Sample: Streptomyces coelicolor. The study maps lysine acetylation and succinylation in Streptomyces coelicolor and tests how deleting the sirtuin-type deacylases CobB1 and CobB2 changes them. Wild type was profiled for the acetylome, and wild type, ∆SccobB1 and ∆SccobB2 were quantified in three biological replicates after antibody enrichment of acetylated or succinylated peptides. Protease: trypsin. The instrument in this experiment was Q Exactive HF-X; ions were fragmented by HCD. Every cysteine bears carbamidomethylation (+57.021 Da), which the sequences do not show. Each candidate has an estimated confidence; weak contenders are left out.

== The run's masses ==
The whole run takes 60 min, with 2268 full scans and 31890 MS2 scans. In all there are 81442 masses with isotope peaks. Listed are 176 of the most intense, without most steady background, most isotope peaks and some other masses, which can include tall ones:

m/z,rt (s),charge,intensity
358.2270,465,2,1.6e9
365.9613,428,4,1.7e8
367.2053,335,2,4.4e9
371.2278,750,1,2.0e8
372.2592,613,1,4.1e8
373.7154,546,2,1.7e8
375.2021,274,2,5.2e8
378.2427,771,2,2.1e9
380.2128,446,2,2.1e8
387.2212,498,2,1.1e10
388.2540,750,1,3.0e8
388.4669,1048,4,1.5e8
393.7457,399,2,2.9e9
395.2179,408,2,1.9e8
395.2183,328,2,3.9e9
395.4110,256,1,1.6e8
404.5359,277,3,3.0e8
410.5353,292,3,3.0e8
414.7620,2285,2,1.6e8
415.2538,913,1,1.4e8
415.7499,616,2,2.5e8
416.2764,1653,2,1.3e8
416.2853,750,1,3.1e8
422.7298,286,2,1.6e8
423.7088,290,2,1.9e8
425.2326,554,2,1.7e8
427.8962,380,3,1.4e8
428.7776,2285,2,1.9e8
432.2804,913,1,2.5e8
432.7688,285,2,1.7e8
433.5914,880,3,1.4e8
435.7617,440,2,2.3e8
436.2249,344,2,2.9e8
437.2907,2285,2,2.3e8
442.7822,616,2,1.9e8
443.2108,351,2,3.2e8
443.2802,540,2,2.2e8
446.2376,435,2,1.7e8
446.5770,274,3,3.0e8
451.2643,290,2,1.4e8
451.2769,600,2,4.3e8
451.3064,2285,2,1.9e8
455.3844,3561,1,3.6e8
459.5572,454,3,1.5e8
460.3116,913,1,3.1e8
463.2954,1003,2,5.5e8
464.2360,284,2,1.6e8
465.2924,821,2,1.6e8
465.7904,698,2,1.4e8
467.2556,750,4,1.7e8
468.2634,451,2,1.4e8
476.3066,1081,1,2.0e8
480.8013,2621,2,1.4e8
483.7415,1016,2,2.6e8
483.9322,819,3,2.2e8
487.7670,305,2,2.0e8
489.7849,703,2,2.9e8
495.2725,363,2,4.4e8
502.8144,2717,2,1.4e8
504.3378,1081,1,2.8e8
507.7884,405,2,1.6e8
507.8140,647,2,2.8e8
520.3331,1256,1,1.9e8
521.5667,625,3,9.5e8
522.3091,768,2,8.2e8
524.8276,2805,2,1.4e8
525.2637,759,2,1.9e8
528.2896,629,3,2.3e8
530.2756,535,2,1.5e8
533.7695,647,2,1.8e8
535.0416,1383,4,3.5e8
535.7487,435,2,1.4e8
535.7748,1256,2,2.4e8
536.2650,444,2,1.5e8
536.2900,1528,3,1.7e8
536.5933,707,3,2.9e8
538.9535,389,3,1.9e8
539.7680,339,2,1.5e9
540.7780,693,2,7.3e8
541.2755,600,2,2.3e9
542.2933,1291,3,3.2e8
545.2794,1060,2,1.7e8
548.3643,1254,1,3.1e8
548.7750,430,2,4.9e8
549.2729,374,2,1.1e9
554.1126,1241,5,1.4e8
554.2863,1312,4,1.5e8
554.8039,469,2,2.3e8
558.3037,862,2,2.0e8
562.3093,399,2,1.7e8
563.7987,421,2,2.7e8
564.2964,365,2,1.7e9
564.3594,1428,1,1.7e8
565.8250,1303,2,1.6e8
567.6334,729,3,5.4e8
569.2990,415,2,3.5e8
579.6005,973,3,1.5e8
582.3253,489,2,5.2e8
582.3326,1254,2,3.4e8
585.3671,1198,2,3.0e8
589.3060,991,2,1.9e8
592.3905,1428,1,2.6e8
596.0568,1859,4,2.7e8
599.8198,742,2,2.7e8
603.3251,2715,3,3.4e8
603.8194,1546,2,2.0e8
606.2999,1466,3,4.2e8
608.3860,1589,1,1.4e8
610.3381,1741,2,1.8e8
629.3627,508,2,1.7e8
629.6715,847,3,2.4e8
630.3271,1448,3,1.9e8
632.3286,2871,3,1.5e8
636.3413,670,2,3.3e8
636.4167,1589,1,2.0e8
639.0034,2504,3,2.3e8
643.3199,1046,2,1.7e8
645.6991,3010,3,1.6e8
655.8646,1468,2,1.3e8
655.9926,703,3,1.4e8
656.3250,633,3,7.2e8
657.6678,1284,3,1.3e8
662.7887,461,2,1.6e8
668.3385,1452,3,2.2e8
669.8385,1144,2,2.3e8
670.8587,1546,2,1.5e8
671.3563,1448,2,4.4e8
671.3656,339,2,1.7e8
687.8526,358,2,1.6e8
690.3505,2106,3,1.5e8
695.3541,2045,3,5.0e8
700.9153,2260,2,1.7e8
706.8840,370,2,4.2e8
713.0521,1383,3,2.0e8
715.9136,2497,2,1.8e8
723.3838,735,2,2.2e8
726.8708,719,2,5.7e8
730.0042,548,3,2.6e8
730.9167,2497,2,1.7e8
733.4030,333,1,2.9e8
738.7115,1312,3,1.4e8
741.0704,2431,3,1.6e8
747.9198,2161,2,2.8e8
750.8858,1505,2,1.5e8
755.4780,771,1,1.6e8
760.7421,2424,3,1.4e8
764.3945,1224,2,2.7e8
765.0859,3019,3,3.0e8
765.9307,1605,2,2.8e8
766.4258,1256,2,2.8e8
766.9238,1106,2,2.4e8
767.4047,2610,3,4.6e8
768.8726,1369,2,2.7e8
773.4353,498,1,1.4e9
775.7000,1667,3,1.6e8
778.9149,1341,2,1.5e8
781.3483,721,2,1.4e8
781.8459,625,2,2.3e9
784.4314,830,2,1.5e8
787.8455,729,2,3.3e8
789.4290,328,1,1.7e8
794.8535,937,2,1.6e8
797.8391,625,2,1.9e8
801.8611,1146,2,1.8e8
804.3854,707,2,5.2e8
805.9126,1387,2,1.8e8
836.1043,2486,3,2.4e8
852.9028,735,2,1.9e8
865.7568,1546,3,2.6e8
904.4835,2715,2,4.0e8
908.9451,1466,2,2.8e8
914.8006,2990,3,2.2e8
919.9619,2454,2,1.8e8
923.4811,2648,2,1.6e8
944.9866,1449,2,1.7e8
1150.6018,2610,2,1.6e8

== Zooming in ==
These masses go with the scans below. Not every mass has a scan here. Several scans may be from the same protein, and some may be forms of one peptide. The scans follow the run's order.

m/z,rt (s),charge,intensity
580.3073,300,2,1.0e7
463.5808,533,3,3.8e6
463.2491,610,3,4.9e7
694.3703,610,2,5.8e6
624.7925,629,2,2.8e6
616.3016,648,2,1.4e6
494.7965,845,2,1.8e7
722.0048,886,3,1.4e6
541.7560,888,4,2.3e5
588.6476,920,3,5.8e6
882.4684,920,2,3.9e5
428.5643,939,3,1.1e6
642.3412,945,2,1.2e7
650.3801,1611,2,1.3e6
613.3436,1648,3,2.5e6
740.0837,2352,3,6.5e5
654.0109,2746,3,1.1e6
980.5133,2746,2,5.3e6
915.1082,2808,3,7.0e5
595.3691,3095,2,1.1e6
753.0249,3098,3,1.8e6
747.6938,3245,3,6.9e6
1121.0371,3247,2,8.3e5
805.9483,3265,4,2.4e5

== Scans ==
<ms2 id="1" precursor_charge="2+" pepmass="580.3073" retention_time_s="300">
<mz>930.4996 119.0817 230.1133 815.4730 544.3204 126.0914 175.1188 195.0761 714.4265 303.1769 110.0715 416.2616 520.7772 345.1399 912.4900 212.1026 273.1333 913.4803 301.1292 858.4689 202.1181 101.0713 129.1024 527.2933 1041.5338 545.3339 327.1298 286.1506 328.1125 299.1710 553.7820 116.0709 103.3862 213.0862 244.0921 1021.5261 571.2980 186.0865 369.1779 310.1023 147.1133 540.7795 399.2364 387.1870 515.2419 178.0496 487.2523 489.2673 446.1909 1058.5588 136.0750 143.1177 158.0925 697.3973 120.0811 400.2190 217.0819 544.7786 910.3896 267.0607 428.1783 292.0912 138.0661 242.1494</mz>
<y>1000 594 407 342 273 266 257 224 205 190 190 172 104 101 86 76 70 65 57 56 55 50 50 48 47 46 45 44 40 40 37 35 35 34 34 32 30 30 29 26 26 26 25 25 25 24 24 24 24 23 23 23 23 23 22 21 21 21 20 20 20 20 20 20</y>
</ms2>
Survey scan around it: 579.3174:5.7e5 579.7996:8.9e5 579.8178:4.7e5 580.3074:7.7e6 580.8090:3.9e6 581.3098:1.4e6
Call: HYGALQGK(ac)DK isolated at M+1 (25%); or TERERAEIR (10%)
More than one sequence is compatible with the scan.
From: 2,3-bisphosphoglycerate-dependent phosphoglycerate mutase (gpmA, P33158), if the peptide is right
Labelled peaks (best match): Imm-Q at 101.0713; Imm-H at 110.0715; Imm-K(ac)-NH3 at 126.0914; y_1-H2O at 129.1024; Imm-Y at 136.0750; Imm-K(ac) at 143.1177; y_1 at 147.1133; a_2 at 273.1333; b_2 at 301.1292; y_4 at 489.2673; y_8 at 858.4689; y_9 at 1021.5261

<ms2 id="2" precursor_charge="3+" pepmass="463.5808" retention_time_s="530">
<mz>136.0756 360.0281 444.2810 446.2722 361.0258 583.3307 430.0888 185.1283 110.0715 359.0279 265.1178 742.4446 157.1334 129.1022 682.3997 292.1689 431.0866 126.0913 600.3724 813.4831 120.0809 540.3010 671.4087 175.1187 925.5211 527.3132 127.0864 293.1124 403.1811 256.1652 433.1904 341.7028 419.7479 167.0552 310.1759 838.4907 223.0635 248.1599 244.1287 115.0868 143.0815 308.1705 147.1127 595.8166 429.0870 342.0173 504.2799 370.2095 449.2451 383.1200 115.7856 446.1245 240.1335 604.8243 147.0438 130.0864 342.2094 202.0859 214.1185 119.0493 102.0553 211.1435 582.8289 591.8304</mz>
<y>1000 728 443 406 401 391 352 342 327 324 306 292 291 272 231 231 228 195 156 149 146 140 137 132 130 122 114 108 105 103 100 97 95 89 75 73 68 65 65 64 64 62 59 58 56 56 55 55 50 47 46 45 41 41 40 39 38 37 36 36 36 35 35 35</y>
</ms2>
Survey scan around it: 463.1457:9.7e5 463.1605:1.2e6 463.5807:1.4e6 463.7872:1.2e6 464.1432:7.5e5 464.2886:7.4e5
Call: YEK(ac)SGVVHGLTR isolated at M+1 (90%)
From: Threonine--tRNA ligase (thrS, Q9L278)
Labelled peaks: Imm-E at 102.0553; Imm-H at 110.0715; Imm-K(ac)-NH3 at 126.0913; Imm-Y at 136.0756; y_1 at 175.1187; int SGV at 244.1287; int GVV at 256.1652; a_2 at 265.1178; y_5^2 at 292.1689; b_2 at 293.1124; int HGL at 308.1705; y_6^2 at 341.7028; y_8^2 at 419.7479; y_4 at 446.2722; y_5 at 583.3307; y_6 at 682.3997; y_8 at 838.4907; y_9 at 925.5211

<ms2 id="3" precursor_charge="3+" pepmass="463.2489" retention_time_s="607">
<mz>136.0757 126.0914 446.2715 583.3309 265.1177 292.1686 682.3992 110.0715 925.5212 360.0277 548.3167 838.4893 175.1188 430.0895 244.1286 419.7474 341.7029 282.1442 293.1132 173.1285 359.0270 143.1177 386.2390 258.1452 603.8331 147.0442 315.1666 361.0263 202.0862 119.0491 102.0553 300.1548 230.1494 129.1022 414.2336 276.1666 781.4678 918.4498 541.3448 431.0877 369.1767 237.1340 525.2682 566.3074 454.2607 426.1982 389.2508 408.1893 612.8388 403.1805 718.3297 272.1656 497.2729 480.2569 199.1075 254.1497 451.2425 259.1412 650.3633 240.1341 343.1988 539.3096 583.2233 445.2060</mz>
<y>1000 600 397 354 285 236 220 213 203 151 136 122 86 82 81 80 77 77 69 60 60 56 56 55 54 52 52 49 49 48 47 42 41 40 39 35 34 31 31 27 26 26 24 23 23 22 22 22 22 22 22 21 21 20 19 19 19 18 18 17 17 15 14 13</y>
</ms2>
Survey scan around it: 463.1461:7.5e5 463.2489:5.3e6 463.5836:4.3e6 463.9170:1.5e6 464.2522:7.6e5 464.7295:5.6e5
Call: YEK(ac)SGVVHGLTR (99%)
From: Threonine--tRNA ligase (thrS, Q9L278)
Labelled peaks: Imm-E at 102.0553; Imm-H at 110.0715; Imm-K(ac)-NH3 at 126.0914; Imm-Y at 136.0757; Imm-K(ac) at 143.1177; y_1 at 175.1188; int K(ac)S-CO at 230.1494; int VH at 237.1340; int K(ac)S-H2O at 240.1341; int SGV at 244.1286; int K(ac)S at 258.1452; y_2-NH3 at 259.1412; a_2 at 265.1177; y_2 at 276.1666; int EK(ac)-H2O at 282.1442; y_5^2 at 292.1686; b_2 at 293.1132; int EK(ac) at 300.1548; int K(ac)SG at 315.1666; y_6^2 at 341.7029; int SGVV at 343.1988; y_3 at 389.2508; int K(ac)SGV at 414.2336; y_8^2 at 419.7474; b_3-H2O at 445.2060; y_4 at 446.2715; y_9-H2O^2 at 454.2607; y_10-H2O^2 at 539.3096; y_10^2 at 548.3167; y_5-NH3 at 566.3074; y_5 at 583.3309; y_11-H2O^2 at 603.8331; y_11^2 at 612.8388; y_6 at 682.3992; y_7 at 781.4678; y_8 at 838.4893; y_9 at 925.5212

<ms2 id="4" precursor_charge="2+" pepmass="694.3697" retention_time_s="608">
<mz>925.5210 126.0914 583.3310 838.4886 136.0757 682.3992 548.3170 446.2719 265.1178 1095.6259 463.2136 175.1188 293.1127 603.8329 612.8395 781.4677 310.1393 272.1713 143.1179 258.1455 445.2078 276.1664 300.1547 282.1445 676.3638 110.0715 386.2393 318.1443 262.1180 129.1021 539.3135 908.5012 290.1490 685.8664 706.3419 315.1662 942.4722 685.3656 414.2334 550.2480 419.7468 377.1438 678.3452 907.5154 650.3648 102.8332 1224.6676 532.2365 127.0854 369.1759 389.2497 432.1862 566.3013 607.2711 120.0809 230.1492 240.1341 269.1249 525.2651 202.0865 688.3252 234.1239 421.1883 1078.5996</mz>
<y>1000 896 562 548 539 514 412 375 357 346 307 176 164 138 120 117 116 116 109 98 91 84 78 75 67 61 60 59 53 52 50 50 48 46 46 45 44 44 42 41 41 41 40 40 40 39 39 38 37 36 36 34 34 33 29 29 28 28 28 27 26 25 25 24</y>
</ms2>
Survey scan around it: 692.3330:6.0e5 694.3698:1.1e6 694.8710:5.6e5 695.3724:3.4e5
Same neutral mass as scan 3, at another charge and at about the same time. The peaks in common include that scan's y_5, y_6, y_7, y_8, y_8^2, y_9, y_10^2 and y_11^2.
Call: YEK(ac)SGVVHGLTR (99%)
From: Threonine--tRNA ligase (thrS, Q9L278)
Labelled peaks: Imm-H at 110.0715; Imm-K(ac)-NH3 at 126.0914; Imm-Y at 136.0757; Imm-K(ac) at 143.1179; y_1 at 175.1188; int K(ac)S-CO at 230.1492; int K(ac)S-H2O at 240.1341; int K(ac)S at 258.1455; a_2 at 265.1178; y_2 at 276.1664; int EK(ac)-H2O at 282.1445; b_2 at 293.1127; int EK(ac) at 300.1547; int K(ac)SG at 315.1662; y_3 at 389.2497; int K(ac)SGV at 414.2334; y_8^2 at 419.7468; b_3-H2O at 445.2078; y_4 at 446.2719; b_3 at 463.2136; b_4-H2O at 532.2365; y_10-H2O^2 at 539.3135; y_10^2 at 548.3170; b_4 at 550.2480; y_5-NH3 at 566.3013; y_5 at 583.3310; y_11-H2O^2 at 603.8329; b_5 at 607.2711; y_11^2 at 612.8395; a_6 at 678.3452; y_6 at 682.3992; precursor-H2O^2 at 685.3656; precursor-H2O^2 iso1 at 685.8664; b_6-H2O at 688.3252; b_6 at 706.3419; y_7 at 781.4677; y_8 at 838.4886; y_9-H2O at 907.5154; y_9-NH3 at 908.5012; y_9 at 925.5210; b_8 at 942.4722; y_10-NH3 at 1078.5996; y_10 at 1095.6259; y_11 at 1224.6676

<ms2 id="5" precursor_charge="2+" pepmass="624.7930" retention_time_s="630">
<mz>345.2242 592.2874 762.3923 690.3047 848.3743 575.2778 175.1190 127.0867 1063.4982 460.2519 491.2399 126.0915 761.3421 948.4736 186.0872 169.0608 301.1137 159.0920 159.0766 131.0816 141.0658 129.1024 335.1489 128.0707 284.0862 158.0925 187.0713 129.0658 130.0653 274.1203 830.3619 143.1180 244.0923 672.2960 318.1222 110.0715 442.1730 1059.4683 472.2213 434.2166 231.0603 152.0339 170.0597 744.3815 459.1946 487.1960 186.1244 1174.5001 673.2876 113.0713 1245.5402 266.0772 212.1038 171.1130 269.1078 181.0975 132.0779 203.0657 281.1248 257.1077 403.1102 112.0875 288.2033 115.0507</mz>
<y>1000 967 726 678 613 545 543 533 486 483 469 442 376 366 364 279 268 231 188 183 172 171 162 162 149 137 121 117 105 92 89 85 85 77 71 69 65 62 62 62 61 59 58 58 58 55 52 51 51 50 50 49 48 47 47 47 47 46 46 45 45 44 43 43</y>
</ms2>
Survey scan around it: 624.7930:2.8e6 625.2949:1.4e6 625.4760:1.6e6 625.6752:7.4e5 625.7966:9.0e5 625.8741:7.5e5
Call: GQDWK(ac)TGVCR (99%)
From: DUF3097 domain-containing protein (SCO2557, Q9RDD4)
Labelled peaks: Imm-R-NH3 at 112.0875; Imm-K(ac)-NH3 at 126.0915; int TG-CO at 131.0816; int TG-H2O at 141.0658; Imm-K(ac) at 143.1180; a_2 at 158.0925; int TG at 159.0766; Imm-W at 159.0920; b_2-NH3 at 169.0608; y_1 at 175.1190; b_2 at 186.0872; int QD at 244.0923; b_3-NH3 at 284.0862; b_3 at 301.1137; y_2-NH3 at 318.1222; y_2 at 335.1489; y_3 at 434.2166; int DWK(ac) at 472.2213; b_4 at 487.1960; y_4 at 491.2399; y_5 at 592.2874; y_6-H2O at 744.3815; y_6 at 762.3923; y_7 at 948.4736; y_8 at 1063.4982

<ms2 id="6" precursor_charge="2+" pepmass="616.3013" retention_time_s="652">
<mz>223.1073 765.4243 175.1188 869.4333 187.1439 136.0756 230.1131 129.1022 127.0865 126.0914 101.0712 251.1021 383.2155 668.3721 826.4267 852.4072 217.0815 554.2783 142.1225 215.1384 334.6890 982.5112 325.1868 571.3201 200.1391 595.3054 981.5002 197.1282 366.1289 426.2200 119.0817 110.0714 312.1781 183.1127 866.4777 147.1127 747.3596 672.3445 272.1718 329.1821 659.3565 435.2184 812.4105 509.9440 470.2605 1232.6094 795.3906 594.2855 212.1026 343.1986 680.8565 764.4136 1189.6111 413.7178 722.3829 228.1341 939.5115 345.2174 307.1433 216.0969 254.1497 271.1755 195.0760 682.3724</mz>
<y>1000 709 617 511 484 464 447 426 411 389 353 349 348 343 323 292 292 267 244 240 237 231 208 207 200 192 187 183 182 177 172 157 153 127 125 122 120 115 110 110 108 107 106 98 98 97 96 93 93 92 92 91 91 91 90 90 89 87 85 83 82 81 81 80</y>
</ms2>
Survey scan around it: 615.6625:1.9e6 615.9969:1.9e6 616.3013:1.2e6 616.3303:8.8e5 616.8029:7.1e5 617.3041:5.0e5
Call: SYDTPPPALDR (99%)
From: 2,3-bisphosphoglycerate-dependent phosphoglycerate mutase (gpmA, P33158)
Labelled peaks: Imm-Y at 136.0756; y_1 at 175.1188; a_2 at 223.1073; b_2 at 251.1021; y_6^2 at 334.6890; b_3 at 366.1289; y_7^2 at 383.2155; y_5 at 571.3201; y_6 at 668.3721; y_7 at 765.4243; y_8 at 866.4777; y_9 at 981.5002; y_9 iso1 at 982.5112

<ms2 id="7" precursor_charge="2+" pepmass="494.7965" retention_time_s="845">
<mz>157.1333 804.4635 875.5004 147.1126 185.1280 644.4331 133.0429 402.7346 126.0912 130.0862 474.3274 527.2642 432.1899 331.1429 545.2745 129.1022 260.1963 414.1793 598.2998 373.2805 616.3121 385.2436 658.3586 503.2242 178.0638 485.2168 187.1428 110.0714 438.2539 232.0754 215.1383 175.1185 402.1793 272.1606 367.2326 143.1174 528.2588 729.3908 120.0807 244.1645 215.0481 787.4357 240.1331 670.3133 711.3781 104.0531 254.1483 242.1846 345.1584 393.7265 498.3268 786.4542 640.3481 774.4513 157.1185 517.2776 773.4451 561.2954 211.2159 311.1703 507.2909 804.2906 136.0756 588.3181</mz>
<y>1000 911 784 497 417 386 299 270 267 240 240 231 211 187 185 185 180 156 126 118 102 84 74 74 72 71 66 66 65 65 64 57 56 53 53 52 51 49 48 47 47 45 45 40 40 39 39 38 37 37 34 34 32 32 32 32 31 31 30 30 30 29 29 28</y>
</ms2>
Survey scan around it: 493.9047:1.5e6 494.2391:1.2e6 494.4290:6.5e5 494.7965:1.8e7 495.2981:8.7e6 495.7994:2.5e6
Call: LACK(ac)TLIK (99%)
From: Succinate dehydrogenase iron-sulfur subunit (dhsB, Q9KZ91)
Labelled peaks: Imm-K(ac)-NH3 at 126.0912; y_1-H2O at 129.1022; y_1-NH3 at 130.0862; Imm-C(cam) at 133.0429; Imm-K(ac) at 143.1174; y_1 at 147.1126; a_2 at 157.1333; b_2 at 185.1280; int TL-CO at 187.1428; int TL at 215.1383; int AC at 232.0754; y_2-H2O at 242.1846; int K(ac)T-CO at 244.1645; int K(ac)T-H2O at 254.1483; y_2 at 260.1963; int K(ac)T at 272.1606; int CK(ac) at 331.1429; b_3 at 345.1584; int K(ac)TL-H2O at 367.2326; y_3 at 373.2805; int K(ac)TL at 385.2436; y_6-H2O^2 at 393.7265; int ACK(ac) at 402.1793; y_6^2 at 402.7346; int CK(ac)T-H2O at 414.1793; int CK(ac)T at 432.1899; y_7^2 at 438.2539; y_4 at 474.3274; int K(ac)TLI at 498.3268; int ACK(ac)T at 503.2242; int CK(ac)TL at 545.2745; a_5 at 588.3181; b_5-H2O at 598.2998; b_5 at 616.3121; y_5 at 644.4331; b_6-H2O at 711.3781; b_6 at 729.3908; y_6-H2O at 786.4542; y_6-NH3 at 787.4357; y_6 at 804.4635; y_7 at 875.5004

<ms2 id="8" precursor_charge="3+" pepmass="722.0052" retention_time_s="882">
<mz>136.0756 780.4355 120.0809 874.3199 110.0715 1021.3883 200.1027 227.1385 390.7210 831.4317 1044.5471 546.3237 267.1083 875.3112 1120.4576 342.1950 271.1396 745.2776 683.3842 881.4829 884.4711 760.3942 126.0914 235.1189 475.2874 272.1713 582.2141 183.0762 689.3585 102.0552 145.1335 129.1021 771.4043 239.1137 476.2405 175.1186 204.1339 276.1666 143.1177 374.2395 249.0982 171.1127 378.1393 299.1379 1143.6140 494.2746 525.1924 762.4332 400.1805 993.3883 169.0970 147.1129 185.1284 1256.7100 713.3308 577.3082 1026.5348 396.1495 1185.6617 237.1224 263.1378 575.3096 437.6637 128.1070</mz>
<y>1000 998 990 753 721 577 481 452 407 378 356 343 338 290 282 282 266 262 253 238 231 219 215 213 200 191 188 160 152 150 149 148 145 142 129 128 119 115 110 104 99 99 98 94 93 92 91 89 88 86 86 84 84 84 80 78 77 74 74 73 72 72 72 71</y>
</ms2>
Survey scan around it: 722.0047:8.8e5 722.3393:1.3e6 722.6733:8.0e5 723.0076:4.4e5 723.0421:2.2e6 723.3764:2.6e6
Call: HEEEGYEFVYTPHATK(ac)GK (99%)
From: Threonine--tRNA ligase (thrS, Q9L278)
Labelled peaks: Imm-E at 102.0552; Imm-H at 110.0715; Imm-F at 120.0809; Imm-K(ac)-NH3 at 126.0914; y_1-H2O at 129.1021; Imm-Y at 136.0756; Imm-K(ac) at 143.1177; y_1 at 147.1129; y_2 at 204.1339; int PH at 235.1189; a_2 at 239.1137; b_2-H2O at 249.0982; int VY at 263.1378; b_2 at 267.1083; y_6^2 at 342.1950; y_3 at 374.2395; b_3-H2O at 378.1393; y_7^2 at 390.7210; b_3 at 396.1495; b_7^2 at 437.6637; y_4 at 475.2874; b_4 at 525.1924; y_5 at 546.3237; int PHATK(ac) at 577.3082; b_5 at 582.2141; y_6 at 683.3842; b_6 at 745.2776; y_7 at 780.4355; b_7 at 874.3199; y_8 at 881.4829; a_8 at 993.3883; b_8 at 1021.3883; y_9-H2O at 1026.5348; y_9 at 1044.5471; b_9 at 1120.4576; y_10 at 1143.6140

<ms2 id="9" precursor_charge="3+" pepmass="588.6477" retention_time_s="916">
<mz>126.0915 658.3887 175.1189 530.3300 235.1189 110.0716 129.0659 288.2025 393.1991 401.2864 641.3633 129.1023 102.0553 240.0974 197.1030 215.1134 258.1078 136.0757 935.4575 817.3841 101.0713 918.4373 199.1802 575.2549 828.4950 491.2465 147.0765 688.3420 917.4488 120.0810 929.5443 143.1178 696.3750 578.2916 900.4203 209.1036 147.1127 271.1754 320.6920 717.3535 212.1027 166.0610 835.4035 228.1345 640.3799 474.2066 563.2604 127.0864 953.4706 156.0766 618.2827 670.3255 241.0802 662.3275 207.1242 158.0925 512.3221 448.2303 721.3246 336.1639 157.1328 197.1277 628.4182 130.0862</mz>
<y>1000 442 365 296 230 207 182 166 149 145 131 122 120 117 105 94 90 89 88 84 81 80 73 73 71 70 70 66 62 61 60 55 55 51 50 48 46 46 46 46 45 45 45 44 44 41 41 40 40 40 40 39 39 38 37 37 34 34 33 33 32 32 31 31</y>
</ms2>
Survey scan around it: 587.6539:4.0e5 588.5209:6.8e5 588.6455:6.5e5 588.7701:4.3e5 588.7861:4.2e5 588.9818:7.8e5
Call: EQPHTLETK(ac)QEIIR (99%)
From: TetR-family regulator (SCO3367, Q9X8M4)
Labelled peaks: Imm-Q at 101.0713; a_1 at 102.0553; Imm-H at 110.0716; Imm-K(ac)-NH3 at 126.0915; Imm-K(ac) at 143.1178; y_1-NH3 at 158.0925; y_1 at 175.1189; int PH-CO at 207.1242; int PH at 235.1189; b_2-H2O at 240.0974; b_2-NH3 at 241.0802; b_2 at 258.1078; y_2-NH3 at 271.1754; y_2 at 288.2025; y_5-H2O^2 at 320.6920; int PHT at 336.1639; y_3 at 401.2864; b_4-H2O at 474.2066; y_4-H2O at 512.3221; y_4 at 530.3300; b_5-H2O at 575.2549; int PHTLE at 578.2916; y_5-H2O at 640.3799; y_5-NH3 at 641.3633; y_5 at 658.3887; b_6-H2O at 688.3420; b_7-H2O at 817.3841; y_6 at 828.4950; b_7 at 835.4035; b_8-H2O at 918.4373; y_7 at 929.5443

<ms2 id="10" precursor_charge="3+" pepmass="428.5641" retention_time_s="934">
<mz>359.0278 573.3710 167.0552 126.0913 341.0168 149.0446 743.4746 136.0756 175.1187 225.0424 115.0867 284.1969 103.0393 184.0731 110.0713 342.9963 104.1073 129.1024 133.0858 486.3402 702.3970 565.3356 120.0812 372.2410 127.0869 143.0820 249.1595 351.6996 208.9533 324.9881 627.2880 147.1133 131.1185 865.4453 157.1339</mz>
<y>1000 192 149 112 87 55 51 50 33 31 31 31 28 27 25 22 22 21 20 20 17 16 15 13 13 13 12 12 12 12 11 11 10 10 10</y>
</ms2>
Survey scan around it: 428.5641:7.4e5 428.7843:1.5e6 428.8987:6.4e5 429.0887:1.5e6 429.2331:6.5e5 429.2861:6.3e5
Call: AALYYHFK(ac)TK (90%)
From: TetR-family regulator (SCO3367, Q9X8M4)
Labelled peaks: Imm-H at 110.0713; a_2 at 115.0867; Imm-F at 120.0812; Imm-K(ac)-NH3 at 126.0913; y_1-H2O at 129.1024; Imm-Y at 136.0756; b_2 at 143.0820; y_1 at 147.1133; y_5^2 at 351.6996; y_4 at 565.3356; y_5 at 702.3970

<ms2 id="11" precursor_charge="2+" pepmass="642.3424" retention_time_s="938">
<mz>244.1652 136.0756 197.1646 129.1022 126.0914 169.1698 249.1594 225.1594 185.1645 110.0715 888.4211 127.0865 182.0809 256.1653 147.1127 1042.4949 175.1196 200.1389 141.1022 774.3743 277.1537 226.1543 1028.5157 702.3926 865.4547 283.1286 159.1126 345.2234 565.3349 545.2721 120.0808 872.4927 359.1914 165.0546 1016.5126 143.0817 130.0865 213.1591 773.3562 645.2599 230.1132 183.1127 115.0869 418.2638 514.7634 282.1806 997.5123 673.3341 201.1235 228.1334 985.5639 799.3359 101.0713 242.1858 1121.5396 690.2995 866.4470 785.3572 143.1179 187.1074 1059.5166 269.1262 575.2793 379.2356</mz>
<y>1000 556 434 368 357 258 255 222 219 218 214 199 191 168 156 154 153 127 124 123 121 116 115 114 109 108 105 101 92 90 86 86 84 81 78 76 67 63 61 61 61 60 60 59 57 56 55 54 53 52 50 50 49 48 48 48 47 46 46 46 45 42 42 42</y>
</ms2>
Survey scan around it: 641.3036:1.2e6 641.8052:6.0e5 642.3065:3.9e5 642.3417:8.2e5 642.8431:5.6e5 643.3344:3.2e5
The same neutral mass as scan 10, in a different charge state and at about the same time. The peaks in common include that scan's b_2, y_1, y_4 and y_5.
Call: AALYYHFK(ac)TK (99%)
From: TetR-family regulator (SCO3367, Q9X8M4)
Labelled peaks: Imm-H at 110.0715; a_2 at 115.0869; Imm-F at 120.0808; Imm-K(ac)-NH3 at 126.0914; y_1-H2O at 129.1022; y_1-NH3 at 130.0865; Imm-Y at 136.0756; b_2 at 143.0817; Imm-K(ac) at 143.1179; y_1 at 147.1127; b_3 at 256.1653; y_3 at 418.2638; y_7^2 at 514.7634; y_4 at 565.3349; y_5 at 702.3926; y_6 at 865.4547; y_7 at 1028.5157

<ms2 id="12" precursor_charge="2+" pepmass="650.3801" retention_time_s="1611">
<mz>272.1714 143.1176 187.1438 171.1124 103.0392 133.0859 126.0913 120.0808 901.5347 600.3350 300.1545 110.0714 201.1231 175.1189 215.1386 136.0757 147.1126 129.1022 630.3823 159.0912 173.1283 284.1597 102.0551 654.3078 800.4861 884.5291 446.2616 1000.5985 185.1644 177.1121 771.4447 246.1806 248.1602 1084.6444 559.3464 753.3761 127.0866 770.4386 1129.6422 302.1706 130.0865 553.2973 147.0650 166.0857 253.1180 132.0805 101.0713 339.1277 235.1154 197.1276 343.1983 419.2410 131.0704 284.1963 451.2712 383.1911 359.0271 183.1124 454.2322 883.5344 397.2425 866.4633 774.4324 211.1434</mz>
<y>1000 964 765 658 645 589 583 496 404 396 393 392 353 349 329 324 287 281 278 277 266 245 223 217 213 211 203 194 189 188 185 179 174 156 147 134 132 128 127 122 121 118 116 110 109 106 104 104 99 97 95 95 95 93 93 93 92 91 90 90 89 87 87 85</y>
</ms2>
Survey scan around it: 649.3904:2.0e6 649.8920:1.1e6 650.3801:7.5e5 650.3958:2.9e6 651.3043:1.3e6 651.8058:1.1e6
Call: GIEVTK(ac)AIAEVK (99%)
From: Succinate dehydrogenase iron-sulfur subunit (dhsB, Q9KZ91)
Labelled peaks: Imm-E at 102.0551; Imm-K(ac)-NH3 at 126.0913; y_1-H2O at 129.1022; y_1-NH3 at 130.0865; a_2 at 143.1176; y_1 at 147.1126; b_2 at 171.1124; y_2 at 246.1806; b_3 at 300.1545; int TK(ac)A at 343.1983; b_8-NH3^2 at 419.2410; y_4 at 446.2616; y_8^2 at 451.2712; y_5 at 559.3464; y_6 at 630.3823; y_7 at 800.4861; y_8 at 901.5347; y_9 at 1000.5985; y_10 at 1129.6422

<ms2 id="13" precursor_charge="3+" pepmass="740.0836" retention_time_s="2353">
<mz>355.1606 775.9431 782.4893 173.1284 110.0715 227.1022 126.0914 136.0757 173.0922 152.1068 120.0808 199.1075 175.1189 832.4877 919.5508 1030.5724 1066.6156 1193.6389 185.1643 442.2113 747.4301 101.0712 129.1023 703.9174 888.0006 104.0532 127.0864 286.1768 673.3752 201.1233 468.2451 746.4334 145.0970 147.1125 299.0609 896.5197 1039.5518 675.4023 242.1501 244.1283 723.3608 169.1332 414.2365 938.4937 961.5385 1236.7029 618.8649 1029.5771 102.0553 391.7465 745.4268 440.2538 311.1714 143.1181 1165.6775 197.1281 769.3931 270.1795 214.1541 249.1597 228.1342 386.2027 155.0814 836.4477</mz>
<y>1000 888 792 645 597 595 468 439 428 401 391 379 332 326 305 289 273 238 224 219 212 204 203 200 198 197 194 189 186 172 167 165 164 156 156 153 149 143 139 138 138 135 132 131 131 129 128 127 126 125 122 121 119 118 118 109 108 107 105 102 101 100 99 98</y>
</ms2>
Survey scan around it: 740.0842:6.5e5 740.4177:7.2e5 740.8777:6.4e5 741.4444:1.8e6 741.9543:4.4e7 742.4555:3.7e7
Call: SIPEQIGSGLAVFHPK(ac)GGIIR (99%)
From: Threonine--tRNA ligase (thrS, Q9L278)
Labelled peaks: Imm-Q at 101.0712; Imm-E at 102.0553; Imm-H at 110.0715; Imm-F at 120.0808; Imm-K(ac)-NH3 at 126.0914; Imm-K(ac) at 143.1181; a_2 at 173.1284; y_1 at 175.1189; int PE-CO at 199.1075; b_2 at 201.1233; int QI-CO at 214.1541; int PE at 227.1022; int K(ac)G at 228.1342; int QI at 242.1501; a_3 at 270.1795; int PEQ at 355.1606; int QIGS at 386.2027; y_7^2 at 391.7465; int IPEQ at 468.2451; y_11^2 at 618.8649; y_19^3 at 673.3752; y_12^2 at 675.4023; y_13^2 at 703.9174; y_14^2 at 747.4301; y_15^2 at 775.9431; y_7 at 782.4893; y_16^2 at 832.4877; y_17-NH3^2 at 888.0006; y_17^2 at 896.5197; y_8 at 919.5508; y_9 at 1066.6156; y_10 at 1165.6775; y_11 at 1236.7029

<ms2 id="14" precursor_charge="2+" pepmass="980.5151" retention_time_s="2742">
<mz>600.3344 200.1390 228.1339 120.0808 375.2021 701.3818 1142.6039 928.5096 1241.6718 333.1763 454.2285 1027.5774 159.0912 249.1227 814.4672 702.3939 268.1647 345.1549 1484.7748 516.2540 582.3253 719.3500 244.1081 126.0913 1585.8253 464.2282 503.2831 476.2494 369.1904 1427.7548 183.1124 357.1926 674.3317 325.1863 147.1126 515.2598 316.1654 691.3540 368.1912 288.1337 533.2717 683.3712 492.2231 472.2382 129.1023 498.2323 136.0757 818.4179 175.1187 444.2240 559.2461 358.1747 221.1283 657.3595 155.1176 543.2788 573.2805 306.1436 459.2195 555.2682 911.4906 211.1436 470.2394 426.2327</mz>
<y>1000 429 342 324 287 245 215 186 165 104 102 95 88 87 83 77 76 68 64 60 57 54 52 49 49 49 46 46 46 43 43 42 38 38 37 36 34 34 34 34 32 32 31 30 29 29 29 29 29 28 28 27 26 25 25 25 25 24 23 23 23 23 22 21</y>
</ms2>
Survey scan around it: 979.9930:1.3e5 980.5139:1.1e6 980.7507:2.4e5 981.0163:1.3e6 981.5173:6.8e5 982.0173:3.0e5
Call: NLFTGWVDVNLTPK(ac)GEK (99%)
From: 2,3-bisphosphoglycerate-dependent phosphoglycerate mutase (gpmA, P33158)
Labelled peaks: Imm-F at 120.0808; Imm-K(ac)-NH3 at 126.0913; y_1-H2O at 129.1023; y_1 at 147.1126; Imm-W at 159.0912; a_2 at 200.1390; int FT-CO at 221.1283; b_2 at 228.1339; int GW at 244.1081; int FT at 249.1227; int PK(ac) at 268.1647; int FTG-H2O at 288.1337; int FTG at 306.1436; int PK(ac)G at 325.1863; y_3 at 333.1763; int TGW at 345.1549; b_3-H2O at 357.1926; b_3-NH3 at 358.1747; b_3 at 375.2021; int NLTP at 426.2327; int TGWV at 444.2240; int PK(ac)GE at 454.2285; b_4-NH3 at 459.2195; b_4 at 476.2494; int FTGW at 492.2231; y_4 at 503.2831; b_5-H2O at 515.2598; b_5 at 533.2717; y_5-H2O at 582.3253; y_5 at 600.3344; y_6-H2O at 683.3712; a_6 at 691.3540; y_6 at 701.3818; b_6 at 719.3500; y_7 at 814.4672; b_7 at 818.4179; y_8-NH3 at 911.4906; y_8 at 928.5096; y_9 at 1027.5774; y_10 at 1142.6039; y_11 at 1241.6718; y_12 at 1427.7548; y_13 at 1484.7748; y_14 at 1585.8253

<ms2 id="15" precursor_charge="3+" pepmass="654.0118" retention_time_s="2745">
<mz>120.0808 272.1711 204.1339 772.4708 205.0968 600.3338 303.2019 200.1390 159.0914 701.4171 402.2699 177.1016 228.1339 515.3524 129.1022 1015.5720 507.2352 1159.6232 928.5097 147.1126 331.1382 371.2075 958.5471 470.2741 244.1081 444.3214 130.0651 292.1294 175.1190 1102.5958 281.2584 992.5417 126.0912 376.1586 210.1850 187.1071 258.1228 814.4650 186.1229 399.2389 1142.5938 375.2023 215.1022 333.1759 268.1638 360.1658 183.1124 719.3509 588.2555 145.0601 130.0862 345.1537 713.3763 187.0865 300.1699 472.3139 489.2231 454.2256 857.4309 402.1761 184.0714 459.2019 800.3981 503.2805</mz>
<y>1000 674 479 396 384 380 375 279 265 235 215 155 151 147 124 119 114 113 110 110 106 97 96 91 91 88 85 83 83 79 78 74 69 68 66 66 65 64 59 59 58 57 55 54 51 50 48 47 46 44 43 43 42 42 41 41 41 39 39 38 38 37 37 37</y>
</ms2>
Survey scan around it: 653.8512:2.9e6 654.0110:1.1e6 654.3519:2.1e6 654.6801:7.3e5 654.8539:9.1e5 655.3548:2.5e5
The same neutral mass as scan 14, at another charge and at about the same time. The peaks in common include scan 14's b_6, y_1, y_3, y_4, y_5, y_7, y_8 and y_10.
Call: NLFTGWVDVNLTPK(ac)GEK (95%)
From: 2,3-bisphosphoglycerate-dependent phosphoglycerate mutase (gpmA, P33158)
Labelled peaks: Imm-F at 120.0808; Imm-K(ac)-NH3 at 126.0912; y_1-H2O at 129.1022; y_1-NH3 at 130.0862; y_1 at 147.1126; Imm-W at 159.0914; a_2 at 200.1390; b_2 at 228.1339; y_3 at 333.1759; int TGW at 345.1537; b_3 at 375.2023; int PK(ac)GE at 454.2256; y_4 at 503.2805; y_5 at 600.3338; b_6 at 719.3509; y_7 at 814.4650; y_8 at 928.5097; y_10 at 1142.5938

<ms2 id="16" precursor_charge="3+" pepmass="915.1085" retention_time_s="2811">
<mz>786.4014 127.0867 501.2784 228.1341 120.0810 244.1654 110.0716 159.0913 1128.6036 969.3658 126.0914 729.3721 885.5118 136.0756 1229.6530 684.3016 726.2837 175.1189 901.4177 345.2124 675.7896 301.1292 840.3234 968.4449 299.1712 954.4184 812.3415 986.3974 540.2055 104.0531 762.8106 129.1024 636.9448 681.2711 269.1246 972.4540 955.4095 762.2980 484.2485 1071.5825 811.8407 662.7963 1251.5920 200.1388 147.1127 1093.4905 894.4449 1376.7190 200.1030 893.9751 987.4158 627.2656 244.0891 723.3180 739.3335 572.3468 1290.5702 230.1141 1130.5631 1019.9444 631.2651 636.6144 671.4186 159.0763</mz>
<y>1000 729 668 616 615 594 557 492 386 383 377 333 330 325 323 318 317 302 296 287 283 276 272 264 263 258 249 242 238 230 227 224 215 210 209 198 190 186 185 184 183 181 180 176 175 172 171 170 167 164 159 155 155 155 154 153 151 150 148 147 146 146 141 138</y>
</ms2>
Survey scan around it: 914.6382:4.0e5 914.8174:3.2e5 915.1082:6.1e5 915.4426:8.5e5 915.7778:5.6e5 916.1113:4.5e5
Call: HGESEWNEK(ac)NLFTGWVDVNLTPK isolated at M+1 (80%); or HGESEWNEK(ac)N(deam)LFTGWVDVNLTPK (20%)
The extra dalton could be deamidation or an isotope peak.
From: 2,3-bisphosphoglycerate-dependent phosphoglycerate mutase (gpmA, P33158)
Labelled peaks (best match): Imm-H at 110.0716; Imm-F at 120.0810; Imm-K(ac)-NH3 at 126.0914; y_1-H2O at 129.1024; y_1 at 147.1127; Imm-W at 159.0913; y_2 at 244.1654; y_3 at 345.2124; b_5 at 540.2055; y_5 at 572.3468; b_10^2 at 627.2656; b_6 at 726.2837; b_7 at 840.3234; y_8 at 885.5118; b_8 at 969.3658; y_9 at 1071.5825; y_10 at 1128.6036; y_11 at 1229.6530; y_12 at 1376.7190

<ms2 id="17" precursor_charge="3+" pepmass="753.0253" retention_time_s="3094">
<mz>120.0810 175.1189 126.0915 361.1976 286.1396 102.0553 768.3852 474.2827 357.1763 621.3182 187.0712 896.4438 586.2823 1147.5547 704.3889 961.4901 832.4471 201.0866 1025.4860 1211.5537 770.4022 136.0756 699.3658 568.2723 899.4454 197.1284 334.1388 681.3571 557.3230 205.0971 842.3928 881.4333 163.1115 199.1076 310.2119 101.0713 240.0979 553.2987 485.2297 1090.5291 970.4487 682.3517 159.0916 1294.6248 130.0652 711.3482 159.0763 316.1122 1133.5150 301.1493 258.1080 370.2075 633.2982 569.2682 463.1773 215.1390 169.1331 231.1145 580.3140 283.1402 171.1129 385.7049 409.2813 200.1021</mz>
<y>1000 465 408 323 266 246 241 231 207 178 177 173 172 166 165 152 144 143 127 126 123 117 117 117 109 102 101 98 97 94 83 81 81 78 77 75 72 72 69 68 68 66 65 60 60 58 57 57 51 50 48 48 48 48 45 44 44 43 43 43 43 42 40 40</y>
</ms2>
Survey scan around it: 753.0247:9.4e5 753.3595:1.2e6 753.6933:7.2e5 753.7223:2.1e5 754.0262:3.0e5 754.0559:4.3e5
Call: DK(ac)AQTLAEFGEEQFM(ox)LWR (99%)
From: 2,3-bisphosphoglycerate-dependent phosphoglycerate mutase (gpmA, P33158)
Labelled peaks: Imm-Q at 101.0713; Imm-E at 102.0553; Imm-F at 120.0810; Imm-K(ac)-NH3 at 126.0915; int GE-CO at 159.0763; Imm-W at 159.0916; y_1 at 175.1189; int GE at 187.0712; int TL-H2O at 197.1284; int AQ at 200.1021; int AE at 201.0866; int FG at 205.0971; int TL at 215.1390; int EQ-H2O at 240.0979; int EQ at 258.1080; int AQT-H2O at 283.1402; b_2 at 286.1396; int AQT at 301.1493; int GEE at 316.1122; int EFG at 334.1388; b_3 at 357.1763; y_2 at 361.1976; int K(ac)AQ at 370.2075; b_7^2 at 385.7049; y_3 at 474.2827; b_4 at 485.2297; y_4-CH4SO at 557.3230; b_5-H2O at 568.2723; b_5 at 586.2823; y_4 at 621.3182; b_6-H2O at 681.3571; b_6 at 699.3658; y_5-CH4SO at 704.3889; y_5 at 768.3852; b_7 at 770.4022; y_6-CH4SO at 832.4471; b_8-H2O at 881.4333; y_6 at 896.4438; b_8 at 899.4454; y_7-CH4SO at 961.4901; y_7 at 1025.4860; y_8-CH4SO at 1090.5291; y_9-CH4SO at 1147.5547; y_9 at 1211.5537; y_10-CH4SO at 1294.6248

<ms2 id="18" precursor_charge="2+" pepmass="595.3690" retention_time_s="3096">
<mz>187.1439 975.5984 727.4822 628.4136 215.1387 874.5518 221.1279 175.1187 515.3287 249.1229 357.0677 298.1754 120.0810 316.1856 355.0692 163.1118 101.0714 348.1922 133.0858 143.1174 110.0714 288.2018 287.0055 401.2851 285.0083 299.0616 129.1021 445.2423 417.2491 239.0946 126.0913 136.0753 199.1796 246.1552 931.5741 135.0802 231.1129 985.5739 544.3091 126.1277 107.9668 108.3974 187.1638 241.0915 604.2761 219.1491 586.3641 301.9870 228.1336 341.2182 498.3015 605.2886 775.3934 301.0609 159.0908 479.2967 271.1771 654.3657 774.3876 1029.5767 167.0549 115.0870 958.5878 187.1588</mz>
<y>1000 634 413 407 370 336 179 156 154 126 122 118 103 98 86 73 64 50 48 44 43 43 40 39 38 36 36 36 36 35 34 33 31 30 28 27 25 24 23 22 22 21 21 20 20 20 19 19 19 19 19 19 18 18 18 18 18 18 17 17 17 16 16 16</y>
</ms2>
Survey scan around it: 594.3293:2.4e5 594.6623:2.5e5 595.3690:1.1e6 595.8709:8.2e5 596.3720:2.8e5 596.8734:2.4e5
Call: TLTFVLNLLR (99%)
From: Threonine--tRNA ligase (thrS, Q9L278)
Labelled peaks: Imm-F at 120.0810; y_1 at 175.1187; a_2 at 187.1439; b_2 at 215.1387; int TF-CO at 221.1279; int LN at 228.1336; int TF-H2O at 231.1129; int TF at 249.1229; y_2-NH3 at 271.1771; y_2 at 288.2018; b_3-H2O at 298.1754; b_3 at 316.1856; int LNL at 341.2182; int TFV at 348.1922; y_3 at 401.2851; b_4-H2O at 445.2423; y_8-H2O^2 at 479.2967; y_4-NH3 at 498.3015; y_4 at 515.3287; b_5-H2O at 544.3091; precursor-H2O^2 at 586.3641; y_5 at 628.4136; y_6 at 727.4822; y_7 at 874.5518; y_8 at 975.5984

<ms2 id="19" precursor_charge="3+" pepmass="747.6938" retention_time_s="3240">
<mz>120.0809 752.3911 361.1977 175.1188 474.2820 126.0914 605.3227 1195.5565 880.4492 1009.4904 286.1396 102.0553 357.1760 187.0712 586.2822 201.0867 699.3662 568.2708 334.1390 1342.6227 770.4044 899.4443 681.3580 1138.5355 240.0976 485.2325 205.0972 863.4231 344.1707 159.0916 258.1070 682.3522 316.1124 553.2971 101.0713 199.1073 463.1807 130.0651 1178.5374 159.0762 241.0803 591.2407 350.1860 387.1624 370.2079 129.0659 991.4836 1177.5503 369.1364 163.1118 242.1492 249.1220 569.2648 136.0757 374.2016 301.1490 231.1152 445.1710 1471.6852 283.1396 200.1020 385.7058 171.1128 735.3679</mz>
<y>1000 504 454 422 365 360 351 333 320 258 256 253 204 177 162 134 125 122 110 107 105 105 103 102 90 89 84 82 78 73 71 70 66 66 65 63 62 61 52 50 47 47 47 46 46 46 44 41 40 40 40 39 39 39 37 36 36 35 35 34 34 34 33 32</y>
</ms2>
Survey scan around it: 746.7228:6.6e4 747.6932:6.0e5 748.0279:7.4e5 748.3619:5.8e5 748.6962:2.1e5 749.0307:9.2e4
Compared with scan 17, the neutral mass is about 15.99 Da lighter. Shared peaks include scan 17's b_5, b_6, b_7, b_7^2, b_8, y_1, y_2 and y_3. Shifted by that mass: that scan's y_4 to 605.3227, y_5 to 752.3911, y_6 to 880.4492, y_7 to 1009.4904, y_9 to 1195.5565.
Call: DK(ac)AQTLAEFGEEQFMLWR (99%)
From: 2,3-bisphosphoglycerate-dependent phosphoglycerate mutase (gpmA, P33158)
Labelled peaks: Imm-Q at 101.0713; Imm-E at 102.0553; Imm-F at 120.0809; Imm-K(ac)-NH3 at 126.0914; int GE-CO at 159.0762; Imm-W at 159.0916; y_1 at 175.1188; int GE at 187.0712; int AQ at 200.1020; int AE at 201.0867; int FG at 205.0972; int EQ-H2O at 240.0976; int K(ac)A at 242.1492; int EQ at 258.1070; int AQT-H2O at 283.1396; b_2 at 286.1396; int AQT at 301.1490; int GEE at 316.1124; int EFG at 334.1390; y_2-NH3 at 344.1707; b_6^2 at 350.1860; b_3 at 357.1760; y_2 at 361.1977; int K(ac)AQ at 370.2079; b_7^2 at 385.7058; int EFGE at 463.1807; y_3 at 474.2820; b_4 at 485.2325; b_5-H2O at 568.2708; b_5 at 586.2822; y_4 at 605.3227; b_6-H2O at 681.3580; b_6 at 699.3662; y_5-NH3 at 735.3679; y_5 at 752.3911; b_7 at 770.4044; y_6-NH3 at 863.4231; y_6 at 880.4492; b_8 at 899.4443; y_7-H2O at 991.4836; y_7 at 1009.4904; y_8 at 1138.5355; y_9-H2O at 1177.5503; y_9-NH3 at 1178.5374; y_9 at 1195.5565; y_10 at 1342.6227

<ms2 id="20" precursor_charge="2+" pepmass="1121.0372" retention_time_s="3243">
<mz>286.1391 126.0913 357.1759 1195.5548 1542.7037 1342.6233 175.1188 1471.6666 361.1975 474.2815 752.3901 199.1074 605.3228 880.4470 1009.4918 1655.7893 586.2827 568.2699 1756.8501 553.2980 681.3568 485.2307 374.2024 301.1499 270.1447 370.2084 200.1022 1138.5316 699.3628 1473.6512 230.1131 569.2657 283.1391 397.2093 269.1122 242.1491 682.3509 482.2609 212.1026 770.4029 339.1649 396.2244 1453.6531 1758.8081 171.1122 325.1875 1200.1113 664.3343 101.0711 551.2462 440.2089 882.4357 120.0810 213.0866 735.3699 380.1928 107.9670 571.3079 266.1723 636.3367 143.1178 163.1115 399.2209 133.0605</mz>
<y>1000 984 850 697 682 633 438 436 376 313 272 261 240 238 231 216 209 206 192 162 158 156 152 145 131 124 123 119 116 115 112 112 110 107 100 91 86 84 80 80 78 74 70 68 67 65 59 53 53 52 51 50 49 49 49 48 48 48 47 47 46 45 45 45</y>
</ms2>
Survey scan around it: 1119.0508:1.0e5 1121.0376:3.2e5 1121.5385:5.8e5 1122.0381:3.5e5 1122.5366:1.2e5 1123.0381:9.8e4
Same neutral mass as scan 19, at another charge and at about the same time. The peaks in common include that scan's y_3, y_4, y_5, y_6, y_7, y_8, y_9 and y_10.
Call: DK(ac)AQTLAEFGEEQFMLWR (99%)
From: 2,3-bisphosphoglycerate-dependent phosphoglycerate mutase (gpmA, P33158)
Labelled peaks: Imm-Q at 101.0711; Imm-F at 120.0810; Imm-K(ac)-NH3 at 126.0913; Imm-K(ac) at 143.1178; y_1 at 175.1188; int AQ at 200.1022; int QT-H2O at 212.1026; int QT at 230.1131; int K(ac)A at 242.1491; b_2-NH3 at 269.1122; int AQT-H2O at 283.1391; b_2 at 286.1391; int AQT at 301.1499; b_3-H2O at 339.1649; b_3 at 357.1759; y_2 at 361.1975; int K(ac)AQ at 370.2084; y_3 at 474.2815; b_4 at 485.2307; b_5-H2O at 568.2699; b_5 at 586.2827; y_4 at 605.3228; b_6-H2O at 681.3568; b_6 at 699.3628; y_5-NH3 at 735.3699; y_5 at 752.3901; b_7 at 770.4029; y_6 at 880.4470; y_7 at 1009.4918; y_8 at 1138.5316; y_9 at 1195.5548; y_10 at 1342.6233; y_11-H2O at 1453.6531; y_11 at 1471.6666; y_12 at 1542.7037; y_13 at 1655.7893

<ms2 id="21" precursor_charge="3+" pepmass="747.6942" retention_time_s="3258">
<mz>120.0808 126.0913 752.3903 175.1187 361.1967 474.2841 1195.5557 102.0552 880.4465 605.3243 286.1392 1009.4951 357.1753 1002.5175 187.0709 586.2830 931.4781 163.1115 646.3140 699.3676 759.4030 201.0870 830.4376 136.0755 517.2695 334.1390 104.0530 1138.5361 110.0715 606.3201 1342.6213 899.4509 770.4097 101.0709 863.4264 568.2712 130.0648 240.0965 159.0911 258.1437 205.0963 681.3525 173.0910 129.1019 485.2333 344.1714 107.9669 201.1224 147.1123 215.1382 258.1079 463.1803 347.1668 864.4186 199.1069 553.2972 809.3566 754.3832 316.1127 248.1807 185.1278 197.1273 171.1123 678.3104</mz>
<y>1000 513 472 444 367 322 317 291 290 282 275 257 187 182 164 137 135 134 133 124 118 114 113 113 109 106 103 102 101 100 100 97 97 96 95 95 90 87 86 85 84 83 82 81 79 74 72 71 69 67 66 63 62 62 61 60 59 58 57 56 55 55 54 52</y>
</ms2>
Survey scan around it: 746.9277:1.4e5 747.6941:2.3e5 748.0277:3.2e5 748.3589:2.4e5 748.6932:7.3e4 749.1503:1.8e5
The same neutral mass as scan 20, at another charge and at about the same time. Recurring here: that scan's y_3, y_4, y_5, y_6, y_7, y_8, y_9 and y_10.
Call: DK(ac)AQTLAEFGEEQFMLWR (99%)
From: 2,3-bisphosphoglycerate-dependent phosphoglycerate mutase (gpmA, P33158)
Labelled peaks: Imm-Q at 101.0709; Imm-E at 102.0552; Imm-M at 104.0530; Imm-F at 120.0808; Imm-K(ac)-NH3 at 126.0913; Imm-W at 159.0911; int AE-CO at 173.0910; y_1 at 175.1187; int LA at 185.1278; int GE at 187.0709; int TL-H2O at 197.1273; int AE at 201.0870; int FG at 205.0963; int TL at 215.1382; int EQ-H2O at 240.0965; int EQ at 258.1079; a_2 at 258.1437; b_2 at 286.1392; int GEE at 316.1127; int EFG at 334.1390; y_2-NH3 at 344.1714; b_3 at 357.1753; y_2 at 361.1967; int EFGE at 463.1803; y_3 at 474.2841; b_4 at 485.2333; b_5-H2O at 568.2712; b_5 at 586.2830; y_4 at 605.3243; b_6-H2O at 681.3525; b_6 at 699.3676; y_5 at 752.3903; b_7 at 770.4097; y_6-NH3 at 863.4264; y_6 at 880.4465; b_8 at 899.4509; y_7 at 1009.4951; y_8 at 1138.5361; y_9 at 1195.5557; y_10 at 1342.6213

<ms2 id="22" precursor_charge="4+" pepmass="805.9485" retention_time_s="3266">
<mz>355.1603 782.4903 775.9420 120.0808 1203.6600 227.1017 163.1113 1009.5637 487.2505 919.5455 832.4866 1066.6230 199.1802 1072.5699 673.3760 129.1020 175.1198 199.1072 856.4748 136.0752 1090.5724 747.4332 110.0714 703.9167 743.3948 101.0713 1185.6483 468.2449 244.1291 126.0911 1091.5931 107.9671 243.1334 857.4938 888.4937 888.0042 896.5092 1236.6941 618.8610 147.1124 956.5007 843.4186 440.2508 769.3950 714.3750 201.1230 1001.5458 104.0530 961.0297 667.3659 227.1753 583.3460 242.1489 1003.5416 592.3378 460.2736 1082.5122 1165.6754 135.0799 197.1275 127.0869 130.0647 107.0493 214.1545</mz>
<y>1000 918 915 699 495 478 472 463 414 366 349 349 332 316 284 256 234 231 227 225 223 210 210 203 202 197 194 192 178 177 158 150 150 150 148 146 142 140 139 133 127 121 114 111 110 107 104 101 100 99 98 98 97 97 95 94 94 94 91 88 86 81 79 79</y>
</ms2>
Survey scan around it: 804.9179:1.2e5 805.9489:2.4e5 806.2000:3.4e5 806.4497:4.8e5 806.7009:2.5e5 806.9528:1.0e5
Compared with scan 13, this peptide measures about 1002.54 Da heavier. Shared peaks include that scan's y_10, y_11^2, y_13^2, y_14^2, y_15^2, y_16^2, y_17^2 and y_19^3. Moved by the same mass: that scan's b_2 to 1203.6600 (b_11 here).
Call: KLGSELDLFSIPEQIGSGLAVFHPK(ac)GGIIR (99%)
From: Threonine--tRNA ligase (thrS, Q9L278)
Labelled peaks: Imm-Q at 101.0713; Imm-H at 110.0714; Imm-F at 120.0808; Imm-K(ac)-NH3 at 126.0911; y_1 at 175.1198; int PE-CO at 199.1072; int II-CO at 199.1802; int SI at 201.1230; int QI-CO at 214.1545; int PE at 227.1017; int II at 227.1753; int QI at 242.1489; int EL at 243.1334; int PEQ at 355.1603; y_8^2 at 460.2736; int IPEQ at 468.2449; y_10^2 at 583.3460; y_11^2 at 618.8610; y_19^3 at 673.3760; y_13^2 at 703.9167; b_7 at 743.3948; y_14^2 at 747.4332; y_15^2 at 775.9420; y_7 at 782.4903; y_16^2 at 832.4866; b_8 at 856.4748; y_17-NH3^2 at 888.0042; y_17^2 at 896.5092; y_8 at 919.5455; y_18^2 at 961.0297; b_9 at 1003.5416; y_19^2 at 1009.5637; y_9 at 1066.6230; b_10-H2O at 1072.5699; b_10 at 1090.5724; y_10 at 1165.6754; b_11-H2O at 1185.6483; b_11 at 1203.6600

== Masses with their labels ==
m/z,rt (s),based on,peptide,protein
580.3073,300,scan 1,HYGALQGK(ac)DK isolated at M+1 (only a guess),"gpmA, if the peptide is right"
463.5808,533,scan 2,YEK(ac)SGVVHGLTR isolated at M+1,thrS
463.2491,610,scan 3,YEK(ac)SGVVHGLTR,thrS
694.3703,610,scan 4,YEK(ac)SGVVHGLTR,thrS
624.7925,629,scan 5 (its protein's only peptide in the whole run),GQDWK(ac)TGVCR,DUF3097 domain-containing protein (Q9RDD4) (rests on one peptide)
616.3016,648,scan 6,SYDTPPPALDR,gpmA
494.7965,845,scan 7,LACK(ac)TLIK,dhsB
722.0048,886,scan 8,HEEEGYEFVYTPHATK(ac)GK,thrS
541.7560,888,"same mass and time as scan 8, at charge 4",HEEEGYEFVYTPHATK(ac)GK,thrS
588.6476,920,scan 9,EQPHTLETK(ac)QEIIR,TetR-family regulator (Q9X8M4)
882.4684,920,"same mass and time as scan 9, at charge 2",EQPHTLETK(ac)QEIIR,TetR-family regulator (Q9X8M4)
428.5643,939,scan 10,AALYYHFK(ac)TK,TetR-family regulator (Q9X8M4)
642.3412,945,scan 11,AALYYHFK(ac)TK,TetR-family regulator (Q9X8M4)
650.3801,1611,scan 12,GIEVTK(ac)AIAEVK,dhsB
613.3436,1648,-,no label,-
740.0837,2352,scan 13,SIPEQIGSGLAVFHPK(ac)GGIIR,thrS
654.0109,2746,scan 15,NLFTGWVDVNLTPK(ac)GEK,gpmA
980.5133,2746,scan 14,NLFTGWVDVNLTPK(ac)GEK,gpmA
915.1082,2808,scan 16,HGESEWNEK(ac)NLFTGWVDVNLTPK isolated at M+1 (uncertain),gpmA
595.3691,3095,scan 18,TLTFVLNLLR,thrS
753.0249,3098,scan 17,DK(ac)AQTLAEFGEEQFM(ox)LWR,gpmA
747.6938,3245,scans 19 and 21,DK(ac)AQTLAEFGEEQFMLWR,gpmA
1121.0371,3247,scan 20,DK(ac)AQTLAEFGEEQFMLWR,gpmA
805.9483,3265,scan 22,KLGSELDLFSIPEQIGSGLAVFHPK(ac)GGIIR,thrS

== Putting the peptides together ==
- Scans 2, 3, 4, 8, 13, 18 and 22: 5 peptides of Threonine--tRNA ligase (thrS, Q9L278). These scans cover residues 262-291, 302-319, 383-394 and 419-428 of its 658 residues.
- Scans 6, 14, 15, 16, 17, 19, 20 and 21: 4 peptides of 2,3-bisphosphoglycerate-dependent phosphoglycerate mutase (gpmA, P33158). These scans cover residues 13-38, 101-118 and 120-130 of its 253 residues. Scan 1 may belong here too.
- Scans 7 and 12: 2 peptides of Succinate dehydrogenase iron-sulfur subunit (dhsB, Q9KZ91). These scans cover residues 94-101 and 238-249 of its 257 residues.
- Scans 9, 10 and 11: 2 peptides of TetR-family regulator (SCO3367, Q9X8M4). These scans cover residues 47-56 and 80-93 of its 195 residues.